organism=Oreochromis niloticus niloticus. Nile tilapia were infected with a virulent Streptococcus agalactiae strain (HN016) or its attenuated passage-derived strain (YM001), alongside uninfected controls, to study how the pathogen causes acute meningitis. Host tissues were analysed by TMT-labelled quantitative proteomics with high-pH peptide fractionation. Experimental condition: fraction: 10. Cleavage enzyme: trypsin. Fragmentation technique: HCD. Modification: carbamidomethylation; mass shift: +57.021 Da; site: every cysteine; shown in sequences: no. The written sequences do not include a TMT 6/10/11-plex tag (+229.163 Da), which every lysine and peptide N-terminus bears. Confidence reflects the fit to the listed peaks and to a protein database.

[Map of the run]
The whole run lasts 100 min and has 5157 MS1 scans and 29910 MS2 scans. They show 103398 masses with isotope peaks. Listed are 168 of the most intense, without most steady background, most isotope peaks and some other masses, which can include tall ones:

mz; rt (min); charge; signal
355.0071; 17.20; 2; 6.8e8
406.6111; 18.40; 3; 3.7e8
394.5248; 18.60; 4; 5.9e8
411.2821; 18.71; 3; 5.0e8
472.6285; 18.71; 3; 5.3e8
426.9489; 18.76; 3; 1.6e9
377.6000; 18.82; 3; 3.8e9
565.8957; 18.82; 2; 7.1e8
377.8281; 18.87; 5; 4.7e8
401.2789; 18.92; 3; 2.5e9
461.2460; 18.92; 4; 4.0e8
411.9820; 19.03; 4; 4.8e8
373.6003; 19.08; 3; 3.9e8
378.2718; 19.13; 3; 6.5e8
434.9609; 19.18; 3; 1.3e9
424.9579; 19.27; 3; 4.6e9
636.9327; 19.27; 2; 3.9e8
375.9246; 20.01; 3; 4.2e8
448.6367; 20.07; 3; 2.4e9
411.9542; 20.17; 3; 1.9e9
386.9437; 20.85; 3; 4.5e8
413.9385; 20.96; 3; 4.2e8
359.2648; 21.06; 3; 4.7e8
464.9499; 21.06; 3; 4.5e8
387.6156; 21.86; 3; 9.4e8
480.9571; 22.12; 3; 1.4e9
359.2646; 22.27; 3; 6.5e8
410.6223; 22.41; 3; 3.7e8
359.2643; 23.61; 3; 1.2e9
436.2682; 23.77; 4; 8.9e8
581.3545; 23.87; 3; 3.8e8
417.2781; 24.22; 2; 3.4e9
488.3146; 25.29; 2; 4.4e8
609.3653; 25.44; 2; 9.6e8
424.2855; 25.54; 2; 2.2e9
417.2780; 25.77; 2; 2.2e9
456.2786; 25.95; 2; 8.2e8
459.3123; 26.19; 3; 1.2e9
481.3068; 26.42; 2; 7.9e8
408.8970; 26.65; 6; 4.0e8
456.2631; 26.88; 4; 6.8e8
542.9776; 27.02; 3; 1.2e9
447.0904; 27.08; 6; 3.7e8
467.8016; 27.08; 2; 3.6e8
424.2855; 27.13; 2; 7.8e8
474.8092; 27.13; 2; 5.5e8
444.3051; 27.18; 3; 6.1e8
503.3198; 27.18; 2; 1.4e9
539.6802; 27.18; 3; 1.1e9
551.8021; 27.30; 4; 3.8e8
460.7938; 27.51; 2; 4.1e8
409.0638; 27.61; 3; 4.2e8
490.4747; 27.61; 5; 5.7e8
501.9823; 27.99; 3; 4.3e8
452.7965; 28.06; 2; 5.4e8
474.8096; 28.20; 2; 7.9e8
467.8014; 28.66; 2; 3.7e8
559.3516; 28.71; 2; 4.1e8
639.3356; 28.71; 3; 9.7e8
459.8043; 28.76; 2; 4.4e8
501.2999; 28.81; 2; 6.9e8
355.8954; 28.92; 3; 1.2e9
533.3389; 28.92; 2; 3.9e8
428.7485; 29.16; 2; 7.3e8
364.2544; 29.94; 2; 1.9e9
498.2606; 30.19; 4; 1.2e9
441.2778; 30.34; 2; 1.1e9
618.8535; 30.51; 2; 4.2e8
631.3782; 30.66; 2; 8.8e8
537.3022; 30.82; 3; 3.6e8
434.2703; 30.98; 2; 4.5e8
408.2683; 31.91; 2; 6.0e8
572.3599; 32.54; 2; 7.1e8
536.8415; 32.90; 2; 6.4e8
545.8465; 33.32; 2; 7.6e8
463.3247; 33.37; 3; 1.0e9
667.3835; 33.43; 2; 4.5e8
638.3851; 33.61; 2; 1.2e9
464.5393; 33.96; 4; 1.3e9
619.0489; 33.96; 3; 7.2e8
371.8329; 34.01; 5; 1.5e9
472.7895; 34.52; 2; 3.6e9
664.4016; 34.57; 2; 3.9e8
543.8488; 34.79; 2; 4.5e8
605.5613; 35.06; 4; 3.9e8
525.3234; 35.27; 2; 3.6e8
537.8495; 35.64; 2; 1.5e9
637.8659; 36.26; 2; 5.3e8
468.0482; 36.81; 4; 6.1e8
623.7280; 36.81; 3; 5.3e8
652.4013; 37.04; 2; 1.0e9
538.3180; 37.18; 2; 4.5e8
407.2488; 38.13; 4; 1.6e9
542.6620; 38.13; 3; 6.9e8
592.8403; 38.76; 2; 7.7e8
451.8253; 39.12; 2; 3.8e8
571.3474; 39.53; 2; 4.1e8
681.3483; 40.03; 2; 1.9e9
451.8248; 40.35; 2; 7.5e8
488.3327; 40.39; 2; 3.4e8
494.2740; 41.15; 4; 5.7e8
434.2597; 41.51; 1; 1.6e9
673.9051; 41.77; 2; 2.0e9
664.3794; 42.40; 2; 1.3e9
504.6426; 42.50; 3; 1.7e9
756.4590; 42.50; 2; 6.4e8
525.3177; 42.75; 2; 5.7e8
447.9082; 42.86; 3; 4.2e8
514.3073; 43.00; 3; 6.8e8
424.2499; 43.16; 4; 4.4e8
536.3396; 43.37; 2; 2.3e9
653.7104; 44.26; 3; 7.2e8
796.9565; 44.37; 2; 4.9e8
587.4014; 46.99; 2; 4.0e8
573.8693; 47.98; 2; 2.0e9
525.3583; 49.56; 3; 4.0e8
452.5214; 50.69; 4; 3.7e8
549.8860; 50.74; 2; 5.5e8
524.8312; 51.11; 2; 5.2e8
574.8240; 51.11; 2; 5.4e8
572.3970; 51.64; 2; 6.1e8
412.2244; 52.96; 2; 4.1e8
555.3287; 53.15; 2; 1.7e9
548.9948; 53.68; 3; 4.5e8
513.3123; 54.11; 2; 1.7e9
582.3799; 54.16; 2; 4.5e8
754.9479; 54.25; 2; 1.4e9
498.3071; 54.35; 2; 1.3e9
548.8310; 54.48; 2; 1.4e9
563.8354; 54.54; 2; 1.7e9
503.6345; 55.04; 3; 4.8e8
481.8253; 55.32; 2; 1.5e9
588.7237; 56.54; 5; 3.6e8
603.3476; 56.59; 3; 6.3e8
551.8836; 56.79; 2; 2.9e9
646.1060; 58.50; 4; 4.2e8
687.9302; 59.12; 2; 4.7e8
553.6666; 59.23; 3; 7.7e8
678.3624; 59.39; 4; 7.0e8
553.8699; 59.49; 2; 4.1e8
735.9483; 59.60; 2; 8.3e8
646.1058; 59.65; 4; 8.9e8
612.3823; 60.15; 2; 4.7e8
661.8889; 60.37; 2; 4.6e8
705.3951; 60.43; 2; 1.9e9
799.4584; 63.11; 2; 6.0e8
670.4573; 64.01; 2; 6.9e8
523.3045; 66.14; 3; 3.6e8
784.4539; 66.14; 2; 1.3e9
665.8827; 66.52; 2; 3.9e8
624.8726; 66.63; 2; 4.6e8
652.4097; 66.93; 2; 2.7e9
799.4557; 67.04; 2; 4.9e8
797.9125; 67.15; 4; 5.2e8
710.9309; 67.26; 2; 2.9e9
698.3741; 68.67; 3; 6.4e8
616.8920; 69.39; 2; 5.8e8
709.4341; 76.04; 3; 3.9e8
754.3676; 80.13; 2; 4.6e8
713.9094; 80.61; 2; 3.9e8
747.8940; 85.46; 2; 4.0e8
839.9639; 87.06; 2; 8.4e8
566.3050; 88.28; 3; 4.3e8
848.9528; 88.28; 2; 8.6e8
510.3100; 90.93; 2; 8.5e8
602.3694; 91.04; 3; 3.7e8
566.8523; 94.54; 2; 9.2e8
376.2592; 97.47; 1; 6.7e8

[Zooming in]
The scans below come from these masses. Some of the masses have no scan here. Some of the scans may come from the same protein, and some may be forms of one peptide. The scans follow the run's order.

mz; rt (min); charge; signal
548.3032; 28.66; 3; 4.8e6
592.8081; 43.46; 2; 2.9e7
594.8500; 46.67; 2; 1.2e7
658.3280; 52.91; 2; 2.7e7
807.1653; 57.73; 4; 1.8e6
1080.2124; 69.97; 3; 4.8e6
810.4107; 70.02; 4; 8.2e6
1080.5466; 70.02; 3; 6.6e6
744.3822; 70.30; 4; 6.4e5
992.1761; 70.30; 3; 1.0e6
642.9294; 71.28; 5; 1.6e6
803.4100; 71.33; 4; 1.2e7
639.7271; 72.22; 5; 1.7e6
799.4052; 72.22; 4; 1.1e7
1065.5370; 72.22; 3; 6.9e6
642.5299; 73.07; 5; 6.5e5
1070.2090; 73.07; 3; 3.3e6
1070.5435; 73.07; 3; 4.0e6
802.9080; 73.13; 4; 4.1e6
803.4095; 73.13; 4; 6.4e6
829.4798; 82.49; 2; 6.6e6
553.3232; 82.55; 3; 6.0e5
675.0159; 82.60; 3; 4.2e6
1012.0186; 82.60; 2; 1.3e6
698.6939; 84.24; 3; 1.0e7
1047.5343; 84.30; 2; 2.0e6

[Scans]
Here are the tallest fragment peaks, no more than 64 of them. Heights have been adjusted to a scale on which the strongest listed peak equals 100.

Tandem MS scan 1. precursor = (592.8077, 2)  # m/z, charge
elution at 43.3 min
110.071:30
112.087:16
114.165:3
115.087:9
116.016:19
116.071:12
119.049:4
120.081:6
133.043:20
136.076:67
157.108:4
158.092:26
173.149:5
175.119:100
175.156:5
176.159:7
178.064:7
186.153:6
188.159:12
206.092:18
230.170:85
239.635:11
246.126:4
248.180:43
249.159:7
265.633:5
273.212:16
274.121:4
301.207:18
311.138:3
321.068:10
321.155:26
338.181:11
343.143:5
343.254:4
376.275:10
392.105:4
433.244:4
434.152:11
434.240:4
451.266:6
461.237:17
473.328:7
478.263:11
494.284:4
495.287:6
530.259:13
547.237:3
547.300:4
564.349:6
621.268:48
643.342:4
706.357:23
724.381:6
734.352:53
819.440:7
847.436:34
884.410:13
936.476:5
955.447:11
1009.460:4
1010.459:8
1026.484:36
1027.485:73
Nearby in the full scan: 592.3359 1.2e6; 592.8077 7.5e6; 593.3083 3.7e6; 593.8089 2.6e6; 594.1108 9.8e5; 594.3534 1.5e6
Putative IDs:
1. ACCLLYR (99%)
Fragment assignments: 175.119: y1 | 338.181: y2 | 451.266: y3 | 564.349: y4 | 724.381: y5 | 884.410: y6 | 301.207: b1 | 461.237: b2 | 621.268: b3 | 734.352: b4 | 847.436: b5 | 157.108: y1-H2O | 158.092: y1-NH3 | 321.155: y2-NH3 | 434.240: y3-NH3 | 273.212: a1 | 433.244: a2 | 706.357: a4 | 819.440: a5 | 246.126: int. CL-CO | 274.121: int. CL | 321.068: int. CC | 434.152: int. CCL | 547.237: int. CCLL | 112.087: Imm-R-NH3 | 133.043: Imm-C(cam) | 136.076: Imm-Y | 230.170: cleaved tag

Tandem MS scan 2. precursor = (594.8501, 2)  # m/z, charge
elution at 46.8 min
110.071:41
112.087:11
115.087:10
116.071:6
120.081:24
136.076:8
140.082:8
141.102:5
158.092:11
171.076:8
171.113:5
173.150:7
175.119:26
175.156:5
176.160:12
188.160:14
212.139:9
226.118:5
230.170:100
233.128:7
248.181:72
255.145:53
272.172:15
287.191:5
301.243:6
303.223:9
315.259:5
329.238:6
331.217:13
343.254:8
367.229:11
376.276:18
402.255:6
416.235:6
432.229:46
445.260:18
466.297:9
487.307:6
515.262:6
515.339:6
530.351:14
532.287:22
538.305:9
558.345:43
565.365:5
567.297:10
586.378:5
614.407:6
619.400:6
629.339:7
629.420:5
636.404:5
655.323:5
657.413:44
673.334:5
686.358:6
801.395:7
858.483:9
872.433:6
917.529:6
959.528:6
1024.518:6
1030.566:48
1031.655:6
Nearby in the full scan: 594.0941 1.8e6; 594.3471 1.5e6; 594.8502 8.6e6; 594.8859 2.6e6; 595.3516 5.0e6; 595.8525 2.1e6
Putative IDs:
1. TNLVPYPR (99%)
Fragment assignments: 175.119: y1 | 272.172: y2 | 532.287: y4 | 858.483: y7 | 331.217: b1 | 445.260: b2 | 558.345: b3 | 657.413: b4 | 917.529: b6 | 158.092: y1-NH3 | 255.145: y2-NH3 | 515.262: y4-NH3 | 303.223: a1 | 530.351: a3 | 629.420: a4 | 112.087: Imm-R-NH3 | 136.076: Imm-Y | 230.170: cleaved tag

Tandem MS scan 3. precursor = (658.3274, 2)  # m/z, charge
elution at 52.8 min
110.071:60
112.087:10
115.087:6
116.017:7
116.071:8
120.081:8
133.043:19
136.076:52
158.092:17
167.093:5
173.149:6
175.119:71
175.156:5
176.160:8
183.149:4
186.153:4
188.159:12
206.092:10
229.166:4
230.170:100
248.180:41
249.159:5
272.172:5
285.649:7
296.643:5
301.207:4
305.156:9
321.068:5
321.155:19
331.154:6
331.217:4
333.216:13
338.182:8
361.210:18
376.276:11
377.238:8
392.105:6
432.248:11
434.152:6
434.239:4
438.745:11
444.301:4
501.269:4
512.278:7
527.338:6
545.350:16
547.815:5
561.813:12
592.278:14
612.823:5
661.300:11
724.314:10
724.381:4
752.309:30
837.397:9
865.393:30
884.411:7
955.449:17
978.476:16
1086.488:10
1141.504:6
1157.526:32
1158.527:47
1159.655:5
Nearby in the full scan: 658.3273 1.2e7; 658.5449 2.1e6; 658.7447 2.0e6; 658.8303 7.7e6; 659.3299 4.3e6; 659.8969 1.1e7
Against scan 1, the neutral mass is about 131.04 Da heavier. The peaks in common include that scan's y1, y2, y5 and y6. Shifted by that mass: scan 1's b1 to 432.248 (b2 here), b2 to 592.278 (b3 here), b3 to 752.309 (b4 here), b4 to 865.393 (b5 here), b5 to 978.476 (b6 here).
Putative IDs:
1. MACCLLYR (99%)
Fragment assignments: 175.119: y1 | 338.182: y2 | 724.381: y5 | 884.411: y6 | 955.449: y7 | 361.210: b1 | 432.248: b2 | 592.278: b3 | 752.309: b4 | 865.393: b5 | 978.476: b6 | 158.092: y1-NH3 | 321.155: y2-NH3 | 434.239: y3-NH3 | 333.216: a1 | 724.314: a4 | 837.397: a5 | 392.105: int. ACC | 434.152: int. CCL | 112.087: Imm-R-NH3 | 133.043: Imm-C(cam) | 136.076: Imm-Y | 230.170: cleaved tag

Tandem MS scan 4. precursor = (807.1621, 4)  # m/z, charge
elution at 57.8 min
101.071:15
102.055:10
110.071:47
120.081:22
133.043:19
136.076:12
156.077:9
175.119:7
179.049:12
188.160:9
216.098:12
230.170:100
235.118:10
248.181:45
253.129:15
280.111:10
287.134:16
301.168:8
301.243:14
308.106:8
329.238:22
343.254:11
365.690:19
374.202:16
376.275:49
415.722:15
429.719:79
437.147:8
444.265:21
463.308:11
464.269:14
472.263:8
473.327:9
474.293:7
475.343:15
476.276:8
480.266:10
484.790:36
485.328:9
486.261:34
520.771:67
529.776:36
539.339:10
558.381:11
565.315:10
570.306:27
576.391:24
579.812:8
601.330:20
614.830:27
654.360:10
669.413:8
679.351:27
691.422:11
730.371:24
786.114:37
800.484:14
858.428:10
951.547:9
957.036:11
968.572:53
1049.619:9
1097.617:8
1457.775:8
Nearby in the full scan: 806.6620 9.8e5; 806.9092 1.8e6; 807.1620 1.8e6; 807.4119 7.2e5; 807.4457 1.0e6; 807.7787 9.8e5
Putative IDs:
1. AYHEQLSVAEITNACFEPSNQMVK picked at isotope +1 (55%)
2. AYHEQLSVAEITNACFEPANQM[Oxidation]VK picked at isotope +1 (30%)
Fragment assignments, assuming the first: 376.275: y1 | 475.343: y2 | 464.269: b2 | 601.330: b3 | 301.168: b3 2+ | 730.371: b4 | 365.690: b4 2+ | 858.428: b5 | 429.719: b5 2+ | 486.261: b6 2+ | 529.776: b7 2+ | 614.830: b9 2+ | 679.351: b10 2+ | 520.771: b7-H2O 2+ | 570.306: b8-H2O 2+ | 216.098: int. TN | 280.111: int. CF-CO | 287.134: int. TNA | 308.106: int. CF | 437.147: int. CFE | 101.071: Imm-Q | 102.055: Imm-E | 110.071: Imm-H | 120.081: Imm-F | 133.043: Imm-C(cam) | 136.076: Imm-Y | 230.170: cleaved tag

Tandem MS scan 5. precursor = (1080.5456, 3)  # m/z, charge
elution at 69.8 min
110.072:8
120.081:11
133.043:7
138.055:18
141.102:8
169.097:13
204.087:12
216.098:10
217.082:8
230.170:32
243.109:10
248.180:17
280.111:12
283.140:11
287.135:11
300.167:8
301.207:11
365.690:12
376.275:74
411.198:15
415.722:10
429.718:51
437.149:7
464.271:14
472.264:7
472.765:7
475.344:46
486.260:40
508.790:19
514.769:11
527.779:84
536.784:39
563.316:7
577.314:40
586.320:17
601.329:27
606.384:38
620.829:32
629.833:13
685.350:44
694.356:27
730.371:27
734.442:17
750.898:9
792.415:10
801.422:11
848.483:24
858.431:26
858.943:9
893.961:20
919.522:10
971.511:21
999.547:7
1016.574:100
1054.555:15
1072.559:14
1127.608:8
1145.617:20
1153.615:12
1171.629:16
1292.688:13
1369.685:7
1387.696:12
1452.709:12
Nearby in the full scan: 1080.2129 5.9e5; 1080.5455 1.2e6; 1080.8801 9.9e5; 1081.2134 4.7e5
Putative IDs:
1. AYHEQLTVSEITNACFEPANQMVK picked at isotope +1 (98%)
Fragment assignments: 376.275: y1 | 475.344: y2 | 606.384: y3 | 734.442: y4 | 848.483: y5 | 919.522: y6 | 1016.574: y7 | 508.790: y7 2+ | 1145.617: y8 | 1292.688: y9 | 1452.709: y10 | 301.207: b1 | 464.271: b2 | 601.329: b3 | 730.371: b4 | 365.690: b4 2+ | 858.431: b5 | 429.718: b5 2+ | 971.511: b6 | 486.260: b6 2+ | 1072.559: b7 | 536.784: b7 2+ | 1171.629: b8 | 586.320: b8 2+ | 629.833: b9 2+ | 1387.696: b10 | 694.356: b10 2+ | 750.898: b11 2+ | 801.422: b12 2+ | 893.961: b14 2+ | 999.547: y7-NH3 | 1127.608: y8-H2O | 1054.555: b7-H2O | 527.779: b7-H2O 2+ | 1153.615: b8-H2O | 577.314: b8-H2O 2+ | 620.829: b9-H2O 2+ | 1369.685: b10-H2O | 685.350: b10-H2O 2+ | 792.415: b12-H2O 2+ | 141.102: int. PA-CO | 169.097: int. PA | 216.098: int. TN | 217.082: int. SE | 243.109: int. NQ | 283.140: int. PAN | 287.135: int. TNA | 411.198: int. PANQ | 437.149: int. CFE | 110.072: Imm-H | 120.081: Imm-F | 133.043: Imm-C(cam) | 230.170: cleaved tag

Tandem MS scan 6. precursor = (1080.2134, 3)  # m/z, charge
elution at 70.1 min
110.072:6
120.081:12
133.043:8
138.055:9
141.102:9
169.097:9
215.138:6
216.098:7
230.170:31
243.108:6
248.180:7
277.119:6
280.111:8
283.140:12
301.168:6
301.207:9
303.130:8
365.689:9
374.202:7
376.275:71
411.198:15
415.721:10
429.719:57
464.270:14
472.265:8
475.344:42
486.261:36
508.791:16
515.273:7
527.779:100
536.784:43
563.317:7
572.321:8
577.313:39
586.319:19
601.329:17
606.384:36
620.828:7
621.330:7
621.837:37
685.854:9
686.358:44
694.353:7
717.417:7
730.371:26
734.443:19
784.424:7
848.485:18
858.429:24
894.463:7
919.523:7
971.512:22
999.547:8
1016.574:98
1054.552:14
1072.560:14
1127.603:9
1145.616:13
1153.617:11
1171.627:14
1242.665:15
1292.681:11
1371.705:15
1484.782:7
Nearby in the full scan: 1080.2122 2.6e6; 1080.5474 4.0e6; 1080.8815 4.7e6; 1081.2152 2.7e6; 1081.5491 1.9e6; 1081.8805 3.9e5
Putative IDs:
1. AYHEQLTVAEITNSCFEPANQMVK (99%)
Fragment assignments: 376.275: y1 | 475.344: y2 | 606.384: y3 | 734.443: y4 | 848.485: y5 | 919.523: y6 | 1016.574: y7 | 508.791: y7 2+ | 1145.616: y8 | 1292.681: y9 | 301.207: b1 | 464.270: b2 | 601.329: b3 | 301.168: b3 2+ | 730.371: b4 | 365.689: b4 2+ | 858.429: b5 | 429.719: b5 2+ | 971.512: b6 | 486.261: b6 2+ | 1072.560: b7 | 536.784: b7 2+ | 1171.627: b8 | 586.319: b8 2+ | 1242.665: b9 | 621.837: b9 2+ | 1371.705: b10 | 686.358: b10 2+ | 1484.782: b11 | 717.417: y4-NH3 | 999.547: y7-NH3 | 1127.603: y8-H2O | 1054.552: b7-H2O | 527.779: b7-H2O 2+ | 1153.617: b8-H2O | 577.313: b8-H2O 2+ | 784.424: b12-H2O 2+ | 141.102: int. PA-CO | 169.097: int. PA | 215.138: int. LT | 216.098: int. TN | 243.108: int. NQ | 277.119: int. FE | 283.140: int. PAN | 303.130: int. TNS | 411.198: int. PANQ | 110.072: Imm-H | 120.081: Imm-F | 133.043: Imm-C(cam) | 230.170: cleaved tag

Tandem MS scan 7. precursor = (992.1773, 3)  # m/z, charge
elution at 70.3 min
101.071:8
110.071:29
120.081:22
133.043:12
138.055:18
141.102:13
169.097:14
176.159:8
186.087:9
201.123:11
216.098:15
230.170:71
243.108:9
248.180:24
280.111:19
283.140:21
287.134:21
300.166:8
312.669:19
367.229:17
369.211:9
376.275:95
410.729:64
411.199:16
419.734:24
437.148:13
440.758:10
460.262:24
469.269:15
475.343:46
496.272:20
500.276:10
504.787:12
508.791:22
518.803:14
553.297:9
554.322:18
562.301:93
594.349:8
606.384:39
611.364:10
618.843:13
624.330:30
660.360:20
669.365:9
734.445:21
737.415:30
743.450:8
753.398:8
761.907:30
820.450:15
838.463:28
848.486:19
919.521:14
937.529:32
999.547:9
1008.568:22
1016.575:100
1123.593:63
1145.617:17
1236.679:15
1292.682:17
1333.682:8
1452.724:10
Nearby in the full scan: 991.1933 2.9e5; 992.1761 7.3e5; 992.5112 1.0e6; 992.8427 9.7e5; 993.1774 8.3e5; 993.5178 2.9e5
Putative IDs:
1. HEQLTVADITNACFEPANQMVK (99%)
Fragment assignments: 376.275: y1 | 475.343: y2 | 606.384: y3 | 734.445: y4 | 848.486: y5 | 919.521: y6 | 460.262: y6 2+ | 1016.575: y7 | 508.791: y7 2+ | 1145.617: y8 | 1292.682: y9 | 1452.724: y10 | 367.229: b1 | 496.272: b2 | 624.330: b3 | 312.669: b3 2+ | 737.415: b4 | 369.211: b4 2+ | 838.463: b5 | 419.734: b5 2+ | 937.529: b6 | 469.269: b6 2+ | 1008.568: b7 | 504.787: b7 2+ | 1123.593: b8 | 562.301: b8 2+ | 1236.679: b9 | 618.843: b9 2+ | 669.365: b10 2+ | 761.907: b12 2+ | 999.547: y7-NH3 | 500.276: y7-NH3 2+ | 820.450: b5-H2O | 410.729: b5-H2O 2+ | 553.297: b8-H2O 2+ | 660.360: b10-H2O 2+ | 753.398: b12-NH3 2+ | 141.102: int. PA-CO | 169.097: int. PA | 186.087: int. NA | 201.123: int. TV | 216.098: int. TN | 243.108: int. NQ | 283.140: int. PAN | 287.134: int. TNA | 411.199: int. PANQ | 437.148: int. CFE | 101.071: Imm-Q | 110.071: Imm-H | 120.081: Imm-F | 133.043: Imm-C(cam) | 230.170: cleaved tag

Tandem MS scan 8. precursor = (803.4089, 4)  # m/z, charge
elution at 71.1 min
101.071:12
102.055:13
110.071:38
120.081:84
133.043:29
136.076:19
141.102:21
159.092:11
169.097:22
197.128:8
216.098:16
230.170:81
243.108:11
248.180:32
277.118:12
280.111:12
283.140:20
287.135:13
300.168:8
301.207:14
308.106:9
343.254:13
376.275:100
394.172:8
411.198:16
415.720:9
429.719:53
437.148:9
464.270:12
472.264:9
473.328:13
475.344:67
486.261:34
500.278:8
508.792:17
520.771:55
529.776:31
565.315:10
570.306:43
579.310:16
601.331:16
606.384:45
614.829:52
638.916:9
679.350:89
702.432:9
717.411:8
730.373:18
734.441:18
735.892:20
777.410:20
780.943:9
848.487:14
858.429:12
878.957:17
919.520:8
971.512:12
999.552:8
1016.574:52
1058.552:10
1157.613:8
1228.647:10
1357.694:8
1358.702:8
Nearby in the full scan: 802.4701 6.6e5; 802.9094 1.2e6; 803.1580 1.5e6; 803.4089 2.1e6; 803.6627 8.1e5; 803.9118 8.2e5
Putative IDs:
1. AYHEQLSVADITNACFEP[Oxidation]ANQMVK (99%)
Fragment assignments: 376.275: y1 | 475.344: y2 | 606.384: y3 | 734.441: y4 | 848.487: y5 | 919.520: y6 | 301.207: b1 | 464.270: b2 | 601.331: b3 | 730.373: b4 | 858.429: b5 | 429.719: b5 2+ | 971.512: b6 | 486.261: b6 2+ | 1058.552: b7 | 529.776: b7 2+ | 1157.613: b8 | 579.310: b8 2+ | 1228.647: b9 | 614.829: b9 2+ | 717.411: y4-NH3 | 520.771: b7-H2O 2+ | 570.306: b8-H2O 2+ | 216.098: int. TN | 243.108: int. NQ | 277.118: int. FE | 280.111: int. CF-CO | 287.135: int. TNA | 308.106: int. CF | 437.148: int. CFE | 101.071: Imm-Q | 102.055: Imm-E | 110.071: Imm-H | 120.081: Imm-F | 133.043: Imm-C(cam) | 136.076: Imm-Y | 230.170: cleaved tag

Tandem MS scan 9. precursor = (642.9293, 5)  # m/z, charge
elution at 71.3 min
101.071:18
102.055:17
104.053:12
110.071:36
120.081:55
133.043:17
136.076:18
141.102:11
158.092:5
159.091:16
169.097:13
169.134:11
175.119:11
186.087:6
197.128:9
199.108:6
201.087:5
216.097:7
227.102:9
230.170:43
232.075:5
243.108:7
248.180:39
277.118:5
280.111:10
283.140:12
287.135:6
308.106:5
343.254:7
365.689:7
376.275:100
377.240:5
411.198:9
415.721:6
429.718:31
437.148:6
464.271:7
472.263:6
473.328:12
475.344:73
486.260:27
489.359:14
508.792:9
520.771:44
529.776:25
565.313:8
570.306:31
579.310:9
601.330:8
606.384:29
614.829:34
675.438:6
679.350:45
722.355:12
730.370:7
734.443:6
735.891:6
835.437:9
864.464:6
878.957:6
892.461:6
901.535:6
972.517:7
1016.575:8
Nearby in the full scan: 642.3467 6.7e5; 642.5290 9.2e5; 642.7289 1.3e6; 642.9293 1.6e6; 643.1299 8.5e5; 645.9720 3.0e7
Putative IDs:
1. AYHEQLSVADITNACFEP[Oxidation]ANQMVK (45%)
2. AYHEQLSVADITNACFEPANQM[Oxidation]VK (45%)
Fragment assignments, assuming the first: 376.275: y1 | 475.344: y2 | 606.384: y3 | 734.443: y4 | 464.271: b2 | 601.330: b3 | 730.370: b4 | 365.689: b4 2+ | 429.718: b5 2+ | 486.260: b6 2+ | 529.776: b7 2+ | 579.310: b8 2+ | 614.829: b9 2+ | 520.771: b7-H2O 2+ | 570.306: b8-H2O 2+ | 158.092: int. NA-CO | 186.087: int. NA | 216.097: int. TN | 232.075: int. AC | 243.108: int. NQ | 277.118: int. FE | 280.111: int. CF-CO | 287.135: int. TNA | 308.106: int. CF | 437.148: int. CFE | 101.071: Imm-Q | 102.055: Imm-E | 104.053: Imm-M | 110.071: Imm-H | 120.081: Imm-F | 133.043: Imm-C(cam) | 136.076: Imm-Y | 230.170: cleaved tag

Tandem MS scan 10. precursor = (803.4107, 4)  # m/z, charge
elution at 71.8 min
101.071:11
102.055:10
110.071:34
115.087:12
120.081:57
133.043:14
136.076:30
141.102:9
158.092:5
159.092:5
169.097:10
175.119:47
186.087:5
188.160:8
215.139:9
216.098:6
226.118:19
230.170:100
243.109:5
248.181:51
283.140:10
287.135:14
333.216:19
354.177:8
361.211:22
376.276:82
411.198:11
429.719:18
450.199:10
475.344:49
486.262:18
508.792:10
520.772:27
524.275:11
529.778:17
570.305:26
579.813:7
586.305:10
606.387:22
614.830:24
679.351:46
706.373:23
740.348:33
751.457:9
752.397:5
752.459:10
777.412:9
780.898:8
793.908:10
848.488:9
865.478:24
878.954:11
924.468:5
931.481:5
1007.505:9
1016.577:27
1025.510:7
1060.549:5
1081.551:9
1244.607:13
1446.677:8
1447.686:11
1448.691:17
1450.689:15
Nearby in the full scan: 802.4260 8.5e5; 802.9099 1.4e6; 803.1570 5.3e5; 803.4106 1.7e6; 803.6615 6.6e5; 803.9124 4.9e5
The same precursor as scan 8. Shared peaks include that scan's b5 2+, b6 2+, b7 2+, b9 2+, y1, y2, y3 and y5.
Putative IDs:
1. AYHEQLSVADITNACFEP[Oxidation]ANQMVK (50%)
2. AYHEQLSVADITNACFEPANQM[Oxidation]VK (40%)
Fragment assignments, assuming the first: 376.276: y1 | 475.344: y2 | 606.387: y3 | 848.488: y5 | 429.719: b5 2+ | 486.262: b6 2+ | 529.778: b7 2+ | 614.830: b9 2+ | 520.772: b7-H2O 2+ | 570.305: b8-H2O 2+ | 287.135: int. TNA | 101.071: Imm-Q | 102.055: Imm-E | 110.071: Imm-H | 120.081: Imm-F | 133.043: Imm-C(cam) | 136.076: Imm-Y | 230.170: cleaved tag

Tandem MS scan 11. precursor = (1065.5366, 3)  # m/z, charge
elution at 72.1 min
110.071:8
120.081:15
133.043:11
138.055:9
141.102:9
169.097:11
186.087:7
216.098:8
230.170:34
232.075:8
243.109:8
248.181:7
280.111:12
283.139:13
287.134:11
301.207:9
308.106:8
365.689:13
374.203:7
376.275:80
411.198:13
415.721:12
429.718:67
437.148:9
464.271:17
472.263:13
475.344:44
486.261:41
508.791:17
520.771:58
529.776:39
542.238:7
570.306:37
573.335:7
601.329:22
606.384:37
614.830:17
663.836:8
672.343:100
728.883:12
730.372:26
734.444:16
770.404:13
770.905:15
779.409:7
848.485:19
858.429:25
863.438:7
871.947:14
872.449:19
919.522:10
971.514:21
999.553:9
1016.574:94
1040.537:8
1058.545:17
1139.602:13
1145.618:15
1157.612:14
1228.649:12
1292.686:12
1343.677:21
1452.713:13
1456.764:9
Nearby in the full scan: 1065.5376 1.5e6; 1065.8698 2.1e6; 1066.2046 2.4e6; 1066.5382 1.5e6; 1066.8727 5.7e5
Against scan 8, the neutral mass is about 16.02 Da lighter. Shared peaks include scan 8's b9, b9 2+, y1, y2, y3, y4, y5 and y6.
Putative IDs:
1. AYHEQLSVADITNACFEPANQMVK (99%)
Fragment assignments: 376.275: y1 | 475.344: y2 | 606.384: y3 | 734.444: y4 | 848.485: y5 | 919.522: y6 | 1016.574: y7 | 508.791: y7 2+ | 1145.618: y8 | 1292.686: y9 | 1452.713: y10 | 301.207: b1 | 464.271: b2 | 601.329: b3 | 730.372: b4 | 365.689: b4 2+ | 858.429: b5 | 429.718: b5 2+ | 971.514: b6 | 486.261: b6 2+ | 1058.545: b7 | 529.776: b7 2+ | 1157.612: b8 | 1228.649: b9 | 614.830: b9 2+ | 1343.677: b10 | 672.343: b10 2+ | 1456.764: b11 | 728.883: b11 2+ | 779.409: b12 2+ | 871.947: b14 2+ | 999.553: y7-NH3 | 1040.537: b7-H2O | 520.771: b7-H2O 2+ | 1139.602: b8-H2O | 570.306: b8-H2O 2+ | 770.404: b12-H2O 2+ | 863.438: b14-NH3 2+ | 573.335: a3 | 141.102: int. PA-CO | 169.097: int. PA | 186.087: int. NA | 216.098: int. TN | 232.075: int. AC | 243.109: int. NQ | 280.111: int. CF-CO | 283.139: int. PAN | 287.134: int. TNA | 308.106: int. CF | 411.198: int. PANQ | 437.148: int. CFE | 542.238: int. PANQM | 110.071: Imm-H | 120.081: Imm-F | 133.043: Imm-C(cam) | 230.170: cleaved tag | 770.905: b12-H2O 2+ isotope | 872.449: b14 2+ isotope

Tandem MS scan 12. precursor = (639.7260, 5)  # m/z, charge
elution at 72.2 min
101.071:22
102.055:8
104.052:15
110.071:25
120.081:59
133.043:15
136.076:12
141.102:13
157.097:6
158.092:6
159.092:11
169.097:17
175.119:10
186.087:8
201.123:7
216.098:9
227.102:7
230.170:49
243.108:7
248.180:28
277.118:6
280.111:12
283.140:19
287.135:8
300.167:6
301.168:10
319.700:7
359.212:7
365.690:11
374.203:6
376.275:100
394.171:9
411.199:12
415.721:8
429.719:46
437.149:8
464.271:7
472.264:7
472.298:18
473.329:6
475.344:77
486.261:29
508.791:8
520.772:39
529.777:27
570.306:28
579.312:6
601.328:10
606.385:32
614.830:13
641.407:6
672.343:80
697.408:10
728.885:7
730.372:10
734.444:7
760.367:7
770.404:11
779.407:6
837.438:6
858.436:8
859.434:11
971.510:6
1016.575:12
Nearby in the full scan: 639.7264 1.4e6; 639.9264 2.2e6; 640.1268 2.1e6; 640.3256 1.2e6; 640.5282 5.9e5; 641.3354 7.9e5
Same neutral mass as scan 11, at another charge and at about the same time. The peaks in common include that scan's b11 2+, b12 2+, y1, y2, y3, y4, y7 and y7 2+.
Putative IDs:
1. AYHEQLSVADITNACFEPANQMVK (99%)
Fragment assignments: 376.275: y1 | 475.344: y2 | 606.385: y3 | 734.444: y4 | 1016.575: y7 | 508.791: y7 2+ | 464.271: b2 | 601.328: b3 | 301.168: b3 2+ | 730.372: b4 | 365.690: b4 2+ | 858.436: b5 | 429.719: b5 2+ | 971.510: b6 | 486.261: b6 2+ | 529.777: b7 2+ | 579.312: b8 2+ | 614.830: b9 2+ | 672.343: b10 2+ | 728.885: b11 2+ | 779.407: b12 2+ | 359.212: y4-NH3 2+ | 520.772: b7-H2O 2+ | 570.306: b8-H2O 2+ | 770.404: b12-H2O 2+ | 141.102: int. PA-CO | 158.092: int. NA-CO | 169.097: int. PA | 186.087: int. NA | 201.123: int. LS | 216.098: int. TN | 227.102: int. EP | 243.108: int. NQ | 277.118: int. FE | 283.140: int. PAN | 287.135: int. TNA | 411.199: int. PANQ | 437.149: int. CFE | 101.071: Imm-Q | 102.055: Imm-E | 104.052: Imm-M | 110.071: Imm-H | 120.081: Imm-F | 133.043: Imm-C(cam) | 136.076: Imm-Y | 230.170: cleaved tag

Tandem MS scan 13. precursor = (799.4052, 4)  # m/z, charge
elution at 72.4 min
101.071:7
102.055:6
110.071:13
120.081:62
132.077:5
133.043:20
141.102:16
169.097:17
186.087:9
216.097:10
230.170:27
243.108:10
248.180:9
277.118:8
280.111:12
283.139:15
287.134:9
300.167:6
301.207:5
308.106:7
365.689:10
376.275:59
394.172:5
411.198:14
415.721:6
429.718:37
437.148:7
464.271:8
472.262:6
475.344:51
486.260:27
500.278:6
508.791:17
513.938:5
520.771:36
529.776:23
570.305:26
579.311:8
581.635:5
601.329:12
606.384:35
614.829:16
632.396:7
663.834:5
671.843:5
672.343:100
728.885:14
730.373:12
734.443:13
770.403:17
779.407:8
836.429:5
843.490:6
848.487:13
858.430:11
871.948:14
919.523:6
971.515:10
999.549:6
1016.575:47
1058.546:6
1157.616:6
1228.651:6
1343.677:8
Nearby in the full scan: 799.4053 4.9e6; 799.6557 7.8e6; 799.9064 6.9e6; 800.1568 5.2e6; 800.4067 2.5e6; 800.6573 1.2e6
Same neutral mass as scan 12, at another charge and at about the same time. Shared peaks include that scan's b11 2+, b12 2+, y1, y2, y3, y4, y7 and y7 2+.
Putative IDs:
1. AYHEQLSVADITNACFEPANQMVK (99%)
Fragment assignments: 376.275: y1 | 475.344: y2 | 606.384: y3 | 734.443: y4 | 848.487: y5 | 919.523: y6 | 1016.575: y7 | 508.791: y7 2+ | 301.207: b1 | 464.271: b2 | 601.329: b3 | 730.373: b4 | 365.689: b4 2+ | 858.430: b5 | 429.718: b5 2+ | 971.515: b6 | 486.260: b6 2+ | 1058.546: b7 | 529.776: b7 2+ | 1157.616: b8 | 579.311: b8 2+ | 1228.651: b9 | 614.829: b9 2+ | 1343.677: b10 | 672.343: b10 2+ | 728.885: b11 2+ | 779.407: b12 2+ | 836.429: b13 2+ | 871.948: b14 2+ | 999.549: y7-NH3 | 500.278: y7-NH3 2+ | 520.771: b7-H2O 2+ | 570.305: b8-H2O 2+ | 663.834: b10-NH3 2+ | 770.403: b12-H2O 2+ | 141.102: int. PA-CO | 169.097: int. PA | 186.087: int. NA | 216.097: int. TN | 243.108: int. NQ | 277.118: int. FE | 280.111: int. CF-CO | 283.139: int. PAN | 287.134: int. TNA | 308.106: int. CF | 411.198: int. PANQ | 437.148: int. CFE | 101.071: Imm-Q | 102.055: Imm-E | 110.071: Imm-H | 120.081: Imm-F | 133.043: Imm-C(cam) | 230.170: cleaved tag

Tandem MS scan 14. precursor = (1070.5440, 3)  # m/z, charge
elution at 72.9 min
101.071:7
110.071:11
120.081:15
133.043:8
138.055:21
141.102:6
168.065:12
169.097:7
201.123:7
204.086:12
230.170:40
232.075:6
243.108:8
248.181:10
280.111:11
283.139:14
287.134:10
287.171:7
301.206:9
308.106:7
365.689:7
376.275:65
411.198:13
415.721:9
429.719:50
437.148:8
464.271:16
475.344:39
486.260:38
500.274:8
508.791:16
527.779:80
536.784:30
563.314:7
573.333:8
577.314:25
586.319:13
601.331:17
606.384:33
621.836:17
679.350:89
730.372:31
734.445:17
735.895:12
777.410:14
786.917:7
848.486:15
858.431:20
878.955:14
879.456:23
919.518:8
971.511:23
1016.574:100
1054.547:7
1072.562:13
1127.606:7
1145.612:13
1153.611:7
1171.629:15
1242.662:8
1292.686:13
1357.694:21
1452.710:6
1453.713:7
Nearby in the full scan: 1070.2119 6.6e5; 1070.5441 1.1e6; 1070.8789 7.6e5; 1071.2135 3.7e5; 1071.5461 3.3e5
Putative IDs:
1. AYHEQLTVADITNACFEPANQMVK picked at isotope +1 (98%)
Fragment assignments: 376.275: y1 | 475.344: y2 | 606.384: y3 | 734.445: y4 | 848.486: y5 | 919.518: y6 | 1016.574: y7 | 508.791: y7 2+ | 1145.612: y8 | 1292.686: y9 | 1452.710: y10 | 301.206: b1 | 464.271: b2 | 601.331: b3 | 730.372: b4 | 365.689: b4 2+ | 858.431: b5 | 429.719: b5 2+ | 971.511: b6 | 486.260: b6 2+ | 1072.562: b7 | 536.784: b7 2+ | 1171.629: b8 | 586.319: b8 2+ | 1242.662: b9 | 621.836: b9 2+ | 1357.694: b10 | 679.350: b10 2+ | 735.895: b11 2+ | 878.955: b14 2+ | 500.274: y7-NH3 2+ | 1127.606: y8-H2O | 1054.547: b7-H2O | 527.779: b7-H2O 2+ | 1153.611: b8-H2O | 577.314: b8-H2O 2+ | 777.410: b12-H2O 2+ | 573.333: a3 | 141.102: int. PA-CO | 169.097: int. PA | 201.123: int. TV | 232.075: int. AC | 243.108: int. NQ | 280.111: int. CF-CO | 283.139: int. PAN | 287.134: int. TNA | 308.106: int. CF | 411.198: int. PANQ | 437.148: int. CFE | 101.071: Imm-Q | 110.071: Imm-H | 120.081: Imm-F | 133.043: Imm-C(cam) | 230.170: cleaved tag | 879.456: b14 2+ isotope | 1453.713: y10 isotope

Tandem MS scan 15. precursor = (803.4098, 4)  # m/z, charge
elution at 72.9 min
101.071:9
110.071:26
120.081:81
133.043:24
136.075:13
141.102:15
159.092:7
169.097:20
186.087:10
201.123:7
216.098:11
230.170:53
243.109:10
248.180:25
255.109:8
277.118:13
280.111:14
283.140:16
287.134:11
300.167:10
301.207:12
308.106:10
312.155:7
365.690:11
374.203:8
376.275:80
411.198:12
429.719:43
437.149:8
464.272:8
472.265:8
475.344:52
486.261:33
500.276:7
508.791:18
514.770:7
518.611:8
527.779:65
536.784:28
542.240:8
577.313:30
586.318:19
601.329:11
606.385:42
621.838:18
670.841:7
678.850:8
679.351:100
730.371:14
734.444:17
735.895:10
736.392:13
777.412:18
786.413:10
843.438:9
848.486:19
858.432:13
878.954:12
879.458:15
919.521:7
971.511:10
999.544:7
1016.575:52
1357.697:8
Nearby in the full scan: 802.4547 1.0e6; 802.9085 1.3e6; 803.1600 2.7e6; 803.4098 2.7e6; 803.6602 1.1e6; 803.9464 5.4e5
Putative IDs:
1. AYHEQLTVADITNACFEPANQMVK picked at isotope +2 (99%)
Fragment assignments: 376.275: y1 | 475.344: y2 | 606.385: y3 | 734.444: y4 | 848.486: y5 | 919.521: y6 | 1016.575: y7 | 508.791: y7 2+ | 301.207: b1 | 464.272: b2 | 601.329: b3 | 730.371: b4 | 365.690: b4 2+ | 858.432: b5 | 429.719: b5 2+ | 971.511: b6 | 486.261: b6 2+ | 536.784: b7 2+ | 586.318: b8 2+ | 621.838: b9 2+ | 1357.697: b10 | 679.351: b10 2+ | 735.895: b11 2+ | 786.413: b12 2+ | 843.438: b13 2+ | 878.954: b14 2+ | 999.544: y7-NH3 | 500.276: y7-NH3 2+ | 527.779: b7-H2O 2+ | 577.313: b8-H2O 2+ | 670.841: b10-NH3 2+ | 777.412: b12-H2O 2+ | 141.102: int. PA-CO | 169.097: int. PA | 186.087: int. NA | 201.123: int. TV | 216.098: int. TN | 243.109: int. NQ | 277.118: int. FE | 280.111: int. CF-CO | 283.140: int. PAN | 287.134: int. TNA | 308.106: int. CF | 411.198: int. PANQ | 437.149: int. CFE | 542.240: int. PANQM | 101.071: Imm-Q | 110.071: Imm-H | 120.081: Imm-F | 133.043: Imm-C(cam) | 136.075: Imm-Y | 230.170: cleaved tag | 736.392: b11 2+ isotope | 879.458: b14 2+ isotope

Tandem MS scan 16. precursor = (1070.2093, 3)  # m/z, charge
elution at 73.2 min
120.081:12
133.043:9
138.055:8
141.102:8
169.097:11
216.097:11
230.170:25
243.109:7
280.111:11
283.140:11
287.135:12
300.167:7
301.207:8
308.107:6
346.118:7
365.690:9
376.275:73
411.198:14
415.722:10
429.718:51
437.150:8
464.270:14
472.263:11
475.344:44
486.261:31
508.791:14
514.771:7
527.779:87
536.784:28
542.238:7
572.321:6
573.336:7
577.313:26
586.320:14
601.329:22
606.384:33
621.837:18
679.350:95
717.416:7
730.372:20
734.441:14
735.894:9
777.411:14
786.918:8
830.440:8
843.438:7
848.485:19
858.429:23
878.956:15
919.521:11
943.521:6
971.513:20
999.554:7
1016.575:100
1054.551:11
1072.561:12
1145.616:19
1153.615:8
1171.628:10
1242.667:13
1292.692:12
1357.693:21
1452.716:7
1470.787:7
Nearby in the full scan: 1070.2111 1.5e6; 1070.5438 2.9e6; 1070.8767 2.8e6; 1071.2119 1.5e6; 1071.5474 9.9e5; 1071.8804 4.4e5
Compared with scan 7, this peptide measures about 234.10 Da heavier. Recurring here: that scan's y4, y5, y6, y7, y7 2+, y8, y9 and y10. Shifted by that mass, divided by the ion's charge: that scan's b1 to 601.329 (b3 here), b2 to 730.372 (b4 here), b3 to 858.429 (b5 here), b3 2+ to 429.718 (b5 2+ here), b4 to 971.513 (b6 here).
Putative IDs:
1. AYHEQLTVADITNACFEPANQMVK (99%)
Fragment assignments: 376.275: y1 | 475.344: y2 | 606.384: y3 | 734.441: y4 | 848.485: y5 | 919.521: y6 | 1016.575: y7 | 508.791: y7 2+ | 1145.616: y8 | 1292.692: y9 | 1452.716: y10 | 301.207: b1 | 464.270: b2 | 601.329: b3 | 730.372: b4 | 365.690: b4 2+ | 858.429: b5 | 429.718: b5 2+ | 971.513: b6 | 486.261: b6 2+ | 1072.561: b7 | 536.784: b7 2+ | 1171.628: b8 | 586.320: b8 2+ | 1242.667: b9 | 621.837: b9 2+ | 1357.693: b10 | 679.350: b10 2+ | 1470.787: b11 | 735.894: b11 2+ | 843.438: b13 2+ | 878.956: b14 2+ | 717.416: y4-NH3 | 999.554: y7-NH3 | 1054.551: b7-H2O | 527.779: b7-H2O 2+ | 1153.615: b8-H2O | 577.313: b8-H2O 2+ | 777.411: b12-H2O 2+ | 573.336: a3 | 830.440: a5 | 943.521: a6 | 141.102: int. PA-CO | 169.097: int. PA | 216.097: int. TN | 243.109: int. NQ | 280.111: int. CF-CO | 283.140: int. PAN | 287.135: int. TNA | 308.107: int. CF | 346.118: int. NAC | 411.198: int. PANQ | 437.150: int. CFE | 542.238: int. PANQM | 120.081: Imm-F | 133.043: Imm-C(cam) | 230.170: cleaved tag

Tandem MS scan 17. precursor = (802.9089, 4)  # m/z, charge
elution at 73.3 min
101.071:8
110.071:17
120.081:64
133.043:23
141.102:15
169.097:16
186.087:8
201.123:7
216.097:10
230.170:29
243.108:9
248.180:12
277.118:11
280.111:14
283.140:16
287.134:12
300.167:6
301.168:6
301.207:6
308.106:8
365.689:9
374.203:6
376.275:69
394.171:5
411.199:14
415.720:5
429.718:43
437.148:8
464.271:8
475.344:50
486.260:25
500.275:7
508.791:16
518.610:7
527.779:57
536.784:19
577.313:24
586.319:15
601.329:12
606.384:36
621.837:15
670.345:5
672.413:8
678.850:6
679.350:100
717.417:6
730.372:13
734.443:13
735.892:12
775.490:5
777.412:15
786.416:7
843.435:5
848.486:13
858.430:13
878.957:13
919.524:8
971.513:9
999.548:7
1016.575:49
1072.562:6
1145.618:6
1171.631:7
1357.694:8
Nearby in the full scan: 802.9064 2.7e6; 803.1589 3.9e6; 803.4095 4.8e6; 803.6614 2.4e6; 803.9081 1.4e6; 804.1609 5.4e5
The same neutral mass as scan 16, at another charge and at about the same time. Shared peaks include scan 16's y2, y3, y4, y5, y6, y7, y7 2+ and y8.
Putative IDs:
1. AYHEQLTVADITNACFEPANQMVK (99%)
Fragment assignments: 376.275: y1 | 475.344: y2 | 606.384: y3 | 734.443: y4 | 848.486: y5 | 919.524: y6 | 1016.575: y7 | 508.791: y7 2+ | 1145.618: y8 | 301.207: b1 | 464.271: b2 | 601.329: b3 | 301.168: b3 2+ | 730.372: b4 | 365.689: b4 2+ | 858.430: b5 | 429.718: b5 2+ | 971.513: b6 | 486.260: b6 2+ | 1072.562: b7 | 536.784: b7 2+ | 1171.631: b8 | 586.319: b8 2+ | 621.837: b9 2+ | 1357.694: b10 | 679.350: b10 2+ | 735.892: b11 2+ | 786.416: b12 2+ | 843.435: b13 2+ | 878.957: b14 2+ | 717.417: y4-NH3 | 999.548: y7-NH3 | 500.275: y7-NH3 2+ | 527.779: b7-H2O 2+ | 577.313: b8-H2O 2+ | 670.345: b10-H2O 2+ | 777.412: b12-H2O 2+ | 141.102: int. PA-CO | 169.097: int. PA | 186.087: int. NA | 201.123: int. TV | 216.097: int. TN | 243.108: int. NQ | 277.118: int. FE | 280.111: int. CF-CO | 283.140: int. PAN | 287.134: int. TNA | 308.106: int. CF | 411.199: int. PANQ | 437.148: int. CFE | 101.071: Imm-Q | 110.071: Imm-H | 120.081: Imm-F | 133.043: Imm-C(cam) | 230.170: cleaved tag

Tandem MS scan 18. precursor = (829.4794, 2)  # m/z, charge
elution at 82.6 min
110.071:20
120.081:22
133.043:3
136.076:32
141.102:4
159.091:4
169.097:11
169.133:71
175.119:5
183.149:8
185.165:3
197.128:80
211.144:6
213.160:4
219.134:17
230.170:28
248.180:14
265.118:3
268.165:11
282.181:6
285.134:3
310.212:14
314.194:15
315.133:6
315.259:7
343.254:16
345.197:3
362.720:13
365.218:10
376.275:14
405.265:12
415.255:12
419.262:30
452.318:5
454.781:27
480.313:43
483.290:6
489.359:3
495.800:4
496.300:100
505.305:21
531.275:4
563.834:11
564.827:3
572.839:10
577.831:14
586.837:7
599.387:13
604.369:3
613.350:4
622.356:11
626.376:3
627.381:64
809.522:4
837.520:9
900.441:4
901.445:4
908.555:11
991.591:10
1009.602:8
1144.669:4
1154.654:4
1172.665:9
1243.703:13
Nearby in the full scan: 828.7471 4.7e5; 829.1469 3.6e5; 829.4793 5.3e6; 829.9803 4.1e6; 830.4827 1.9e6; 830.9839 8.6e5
Putative IDs:
1. IHFPLATYAPVIS (99%)
Fragment assignments: 219.134: y2 | 415.255: y4 | 343.254: b1 | 480.313: b2 | 627.381: b3 | 837.520: b5 | 908.555: b6 | 454.781: b6 2+ | 1009.602: b7 | 505.305: b7 2+ | 1172.665: b8 | 586.837: b8 2+ | 1243.703: b9 | 622.356: b9 2+ | 991.591: b7-H2O | 496.300: b7-H2O 2+ | 1154.654: b8-H2O | 577.831: b8-H2O 2+ | 613.350: b9-H2O 2+ | 315.259: a1 | 452.318: a2 | 599.387: a3 | 809.522: a5 | 1144.669: a8 | 141.102: int. AP-CO | 169.097: int. AP | 169.133: int. PV-CO | 183.149: int. PL-CO | 185.165: int. VI-CO | 197.128: int. PV | 211.144: int. PL | 213.160: int. VI | 265.118: int. TY | 268.165: int. APV | 282.181: int. PLA | 285.134: int. HF | 310.212: int. PVI | 110.071: Imm-H | 120.081: Imm-F | 136.076: Imm-Y | 230.170: cleaved tag

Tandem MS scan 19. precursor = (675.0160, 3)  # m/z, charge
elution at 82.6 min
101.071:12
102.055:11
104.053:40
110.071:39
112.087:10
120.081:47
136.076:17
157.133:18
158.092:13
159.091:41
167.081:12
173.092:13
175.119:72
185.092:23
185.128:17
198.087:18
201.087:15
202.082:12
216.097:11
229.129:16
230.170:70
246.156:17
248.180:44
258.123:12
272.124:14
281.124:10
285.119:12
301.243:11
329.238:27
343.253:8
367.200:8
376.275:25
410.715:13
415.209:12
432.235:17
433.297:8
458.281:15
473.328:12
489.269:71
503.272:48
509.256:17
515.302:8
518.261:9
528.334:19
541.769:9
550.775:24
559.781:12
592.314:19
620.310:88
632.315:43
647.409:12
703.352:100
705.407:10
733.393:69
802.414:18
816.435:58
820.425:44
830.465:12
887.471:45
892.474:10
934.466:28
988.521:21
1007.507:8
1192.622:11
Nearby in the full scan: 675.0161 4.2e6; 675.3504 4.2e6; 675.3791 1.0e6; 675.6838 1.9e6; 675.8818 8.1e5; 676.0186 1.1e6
Putative IDs:
1. VCMLSNTTAIAEAWAR (99%)
Fragment assignments: 175.119: y1 | 246.156: y2 | 432.235: y3 | 503.272: y4 | 632.315: y5 | 703.352: y6 | 816.435: y7 | 887.471: y8 | 988.521: y9 | 329.238: b1 | 489.269: b2 | 620.310: b3 | 733.393: b4 | 820.425: b5 | 934.466: b6 | 158.092: y1-NH3 | 229.129: y2-NH3 | 415.209: y3-NH3 | 802.414: b5-H2O | 301.243: a1 | 592.314: a3 | 157.133: int. AI-CO | 173.092: int. TA | 185.128: int. AI | 198.087: int. NT-H2O | 201.087: int. AE | 202.082: int. SN | 216.097: int. NT | 258.123: int. AW | 272.124: int. AEA | 102.055: Imm-E | 104.053: Imm-M | 112.087: Imm-R-NH3 | 159.091: Imm-W | 230.170: cleaved tag

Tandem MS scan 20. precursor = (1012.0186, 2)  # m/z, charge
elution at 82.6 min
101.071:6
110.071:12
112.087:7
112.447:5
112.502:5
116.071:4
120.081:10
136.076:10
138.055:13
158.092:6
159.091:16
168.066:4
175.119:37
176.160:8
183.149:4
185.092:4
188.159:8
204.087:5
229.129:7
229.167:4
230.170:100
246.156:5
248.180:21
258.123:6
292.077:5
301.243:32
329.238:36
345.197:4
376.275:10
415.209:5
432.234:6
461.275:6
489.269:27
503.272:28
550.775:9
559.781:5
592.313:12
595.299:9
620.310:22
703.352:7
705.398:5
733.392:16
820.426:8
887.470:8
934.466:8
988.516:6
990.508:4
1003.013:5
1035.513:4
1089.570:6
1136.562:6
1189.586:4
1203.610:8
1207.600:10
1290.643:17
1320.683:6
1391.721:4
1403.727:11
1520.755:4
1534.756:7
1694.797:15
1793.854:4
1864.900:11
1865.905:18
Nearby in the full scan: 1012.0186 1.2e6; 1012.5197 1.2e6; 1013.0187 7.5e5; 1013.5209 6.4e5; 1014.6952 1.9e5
The same neutral mass as scan 19, in a different charge state and at about the same time. Recurring here: scan 19's b6, y1, y2, y3, y4, y6, y8 and y9.
Putative IDs:
1. VCMLSNTTAIAEAWAR (99%)
Fragment assignments: 175.119: y1 | 246.156: y2 | 432.234: y3 | 503.272: y4 | 703.352: y6 | 887.470: y8 | 988.516: y9 | 1089.570: y10 | 1203.610: y11 | 1290.643: y12 | 1403.727: y13 | 1534.756: y14 | 1694.797: y15 | 329.238: b1 | 489.269: b2 | 620.310: b3 | 733.392: b4 | 820.426: b5 | 934.466: b6 | 1035.513: b7 | 1136.562: b8 | 1207.600: b9 | 1320.683: b10 | 1391.721: b11 | 1520.755: b12 | 158.092: y1-NH3 | 229.129: y2-NH3 | 415.209: y3-NH3 | 1189.586: b9-H2O | 301.243: a1 | 461.275: a2 | 592.313: a3 | 705.398: a4 | 1003.013: prec-H2O 2+ | 258.123: int. AW | 292.077: int. CM | 112.087: Imm-R-NH3 | 159.091: Imm-W | 230.170: cleaved tag

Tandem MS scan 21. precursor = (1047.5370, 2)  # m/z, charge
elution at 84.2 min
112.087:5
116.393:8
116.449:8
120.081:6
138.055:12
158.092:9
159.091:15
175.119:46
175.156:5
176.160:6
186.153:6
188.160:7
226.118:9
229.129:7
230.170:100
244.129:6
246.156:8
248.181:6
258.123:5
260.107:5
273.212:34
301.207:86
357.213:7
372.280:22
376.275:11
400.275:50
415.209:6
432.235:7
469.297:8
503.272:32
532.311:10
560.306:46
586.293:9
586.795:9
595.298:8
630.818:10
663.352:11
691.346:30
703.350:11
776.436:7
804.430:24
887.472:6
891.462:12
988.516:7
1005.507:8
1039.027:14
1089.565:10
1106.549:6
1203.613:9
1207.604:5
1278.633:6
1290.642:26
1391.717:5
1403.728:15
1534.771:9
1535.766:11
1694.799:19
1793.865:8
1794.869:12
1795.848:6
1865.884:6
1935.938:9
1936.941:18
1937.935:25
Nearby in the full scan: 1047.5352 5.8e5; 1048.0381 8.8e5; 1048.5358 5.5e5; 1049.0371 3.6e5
Relative to scan 19, this peptide measures about 71.03 Da heavier. The peaks in common include that scan's y1, y2, y3, y4, y6, y8 and y9. Moved by the same mass: scan 19's b1 to 400.275 (b2 here), b2 to 560.306 (b3 here), b3 to 691.346 (b4 here), b4 to 804.430 (b5 here), b5 to 891.462 (b6 here).
Putative IDs:
1. AVCMLSNTTAIAEAWAR (99%)
Fragment assignments: 175.119: y1 | 246.156: y2 | 432.235: y3 | 503.272: y4 | 703.350: y6 | 887.472: y8 | 988.516: y9 | 1089.565: y10 | 1203.613: y11 | 1290.642: y12 | 1403.728: y13 | 1534.771: y14 | 1694.799: y15 | 1793.865: y16 | 301.207: b1 | 400.275: b2 | 560.306: b3 | 691.346: b4 | 804.430: b5 | 891.462: b6 | 1005.507: b7 | 1106.549: b8 | 1207.604: b9 | 1278.633: b10 | 1391.717: b11 | 158.092: y1-NH3 | 229.129: y2-NH3 | 415.209: y3-NH3 | 273.212: a1 | 372.280: a2 | 532.311: a3 | 663.352: a4 | 776.436: a5 | 1039.027: prec-NH3 2+ | 258.123: int. AW | 260.107: int. VC | 357.213: int. TAIA | 112.087: Imm-R-NH3 | 159.091: Imm-W | 230.170: cleaved tag | 1535.766: y14 isotope | 1794.869: y16 isotope

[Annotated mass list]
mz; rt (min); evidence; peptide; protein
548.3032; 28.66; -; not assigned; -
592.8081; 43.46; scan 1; ACCLLYR; Tubulin alpha chain (A0A669EAN9)
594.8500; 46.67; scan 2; TNLVPYPR; Tubulin alpha chain (A0A669EAN9)
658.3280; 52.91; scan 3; MACCLLYR; Tubulin alpha chain (A0A669EAN9)
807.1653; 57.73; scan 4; AYHEQLSVAEITNACFEPSNQMVK picked at isotope +1 (uncertain); -
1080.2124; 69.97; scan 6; AYHEQLTVAEITNSCFEPANQMVK; a variant or close relative of Tubulin alpha chain (A0A669EAN9)
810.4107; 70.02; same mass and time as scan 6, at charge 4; AYHEQLTVAEITNSCFEPANQMVK; a variant or close relative of Tubulin alpha chain (A0A669EAN9)
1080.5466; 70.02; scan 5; AYHEQLTVSEITNACFEPANQMVK picked at isotope +1; Tubulin alpha chain (A0A669EAN9)
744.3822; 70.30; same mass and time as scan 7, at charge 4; HEQLTVADITNACFEPANQMVK; a variant or close relative of Tubulin alpha chain (A0A669EAN9)
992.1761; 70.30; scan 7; HEQLTVADITNACFEPANQMVK; a variant or close relative of Tubulin alpha chain (A0A669EAN9)
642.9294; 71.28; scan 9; AYHEQLSVADITNACFEP[Oxidation]ANQMVK (site uncertain); a variant or close relative of Tubulin alpha chain (A0A669EAN9)
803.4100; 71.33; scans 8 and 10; AYHEQLSVADITNACFEP[Oxidation]ANQMVK; a variant or close relative of Tubulin alpha chain (A0A669EAN9)
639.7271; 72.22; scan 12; AYHEQLSVADITNACFEPANQMVK; a variant or close relative of Tubulin alpha chain (A0A669EAN9)
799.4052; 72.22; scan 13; AYHEQLSVADITNACFEPANQMVK; a variant or close relative of Tubulin alpha chain (A0A669EAN9)
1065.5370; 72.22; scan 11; AYHEQLSVADITNACFEPANQMVK; a variant or close relative of Tubulin alpha chain (A0A669EAN9)
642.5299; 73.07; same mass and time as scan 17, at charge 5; AYHEQLTVADITNACFEPANQMVK; a variant or close relative of Tubulin alpha chain (A0A669EAN9)
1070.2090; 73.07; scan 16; AYHEQLTVADITNACFEPANQMVK; a variant or close relative of Tubulin alpha chain (A0A669EAN9)
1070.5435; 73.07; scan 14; AYHEQLTVADITNACFEPANQMVK picked at isotope +1; a variant or close relative of Tubulin alpha chain (A0A669EAN9)
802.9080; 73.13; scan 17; AYHEQLTVADITNACFEPANQMVK; a variant or close relative of Tubulin alpha chain (A0A669EAN9)
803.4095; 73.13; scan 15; AYHEQLTVADITNACFEPANQMVK picked at isotope +2; a variant or close relative of Tubulin alpha chain (A0A669EAN9)
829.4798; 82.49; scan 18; IHFPLATYAPVIS; Tubulin alpha chain (A0A669EAN9)
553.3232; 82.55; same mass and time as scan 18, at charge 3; IHFPLATYAPVIS; Tubulin alpha chain (A0A669EAN9)
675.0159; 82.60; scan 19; VCMLSNTTAIAEAWAR; Tubulin alpha chain (A0A669EAN9)
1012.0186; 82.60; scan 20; VCMLSNTTAIAEAWAR; Tubulin alpha chain (A0A669EAN9)
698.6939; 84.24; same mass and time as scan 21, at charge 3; AVCMLSNTTAIAEAWAR; Tubulin alpha chain (A0A669EAN9)
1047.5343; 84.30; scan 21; AVCMLSNTTAIAEAWAR; Tubulin alpha chain (A0A669EAN9)

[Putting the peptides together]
- Scans 1, 2, 3, 5, 6, 7, 8, 9, 10, 11, 12, 13, 14, 15, 16, 17, 18, 19, 20 and 21: 11 peptides of Tubulin alpha chain (LOC109194646, A0A669EAN9) or of its close relatives.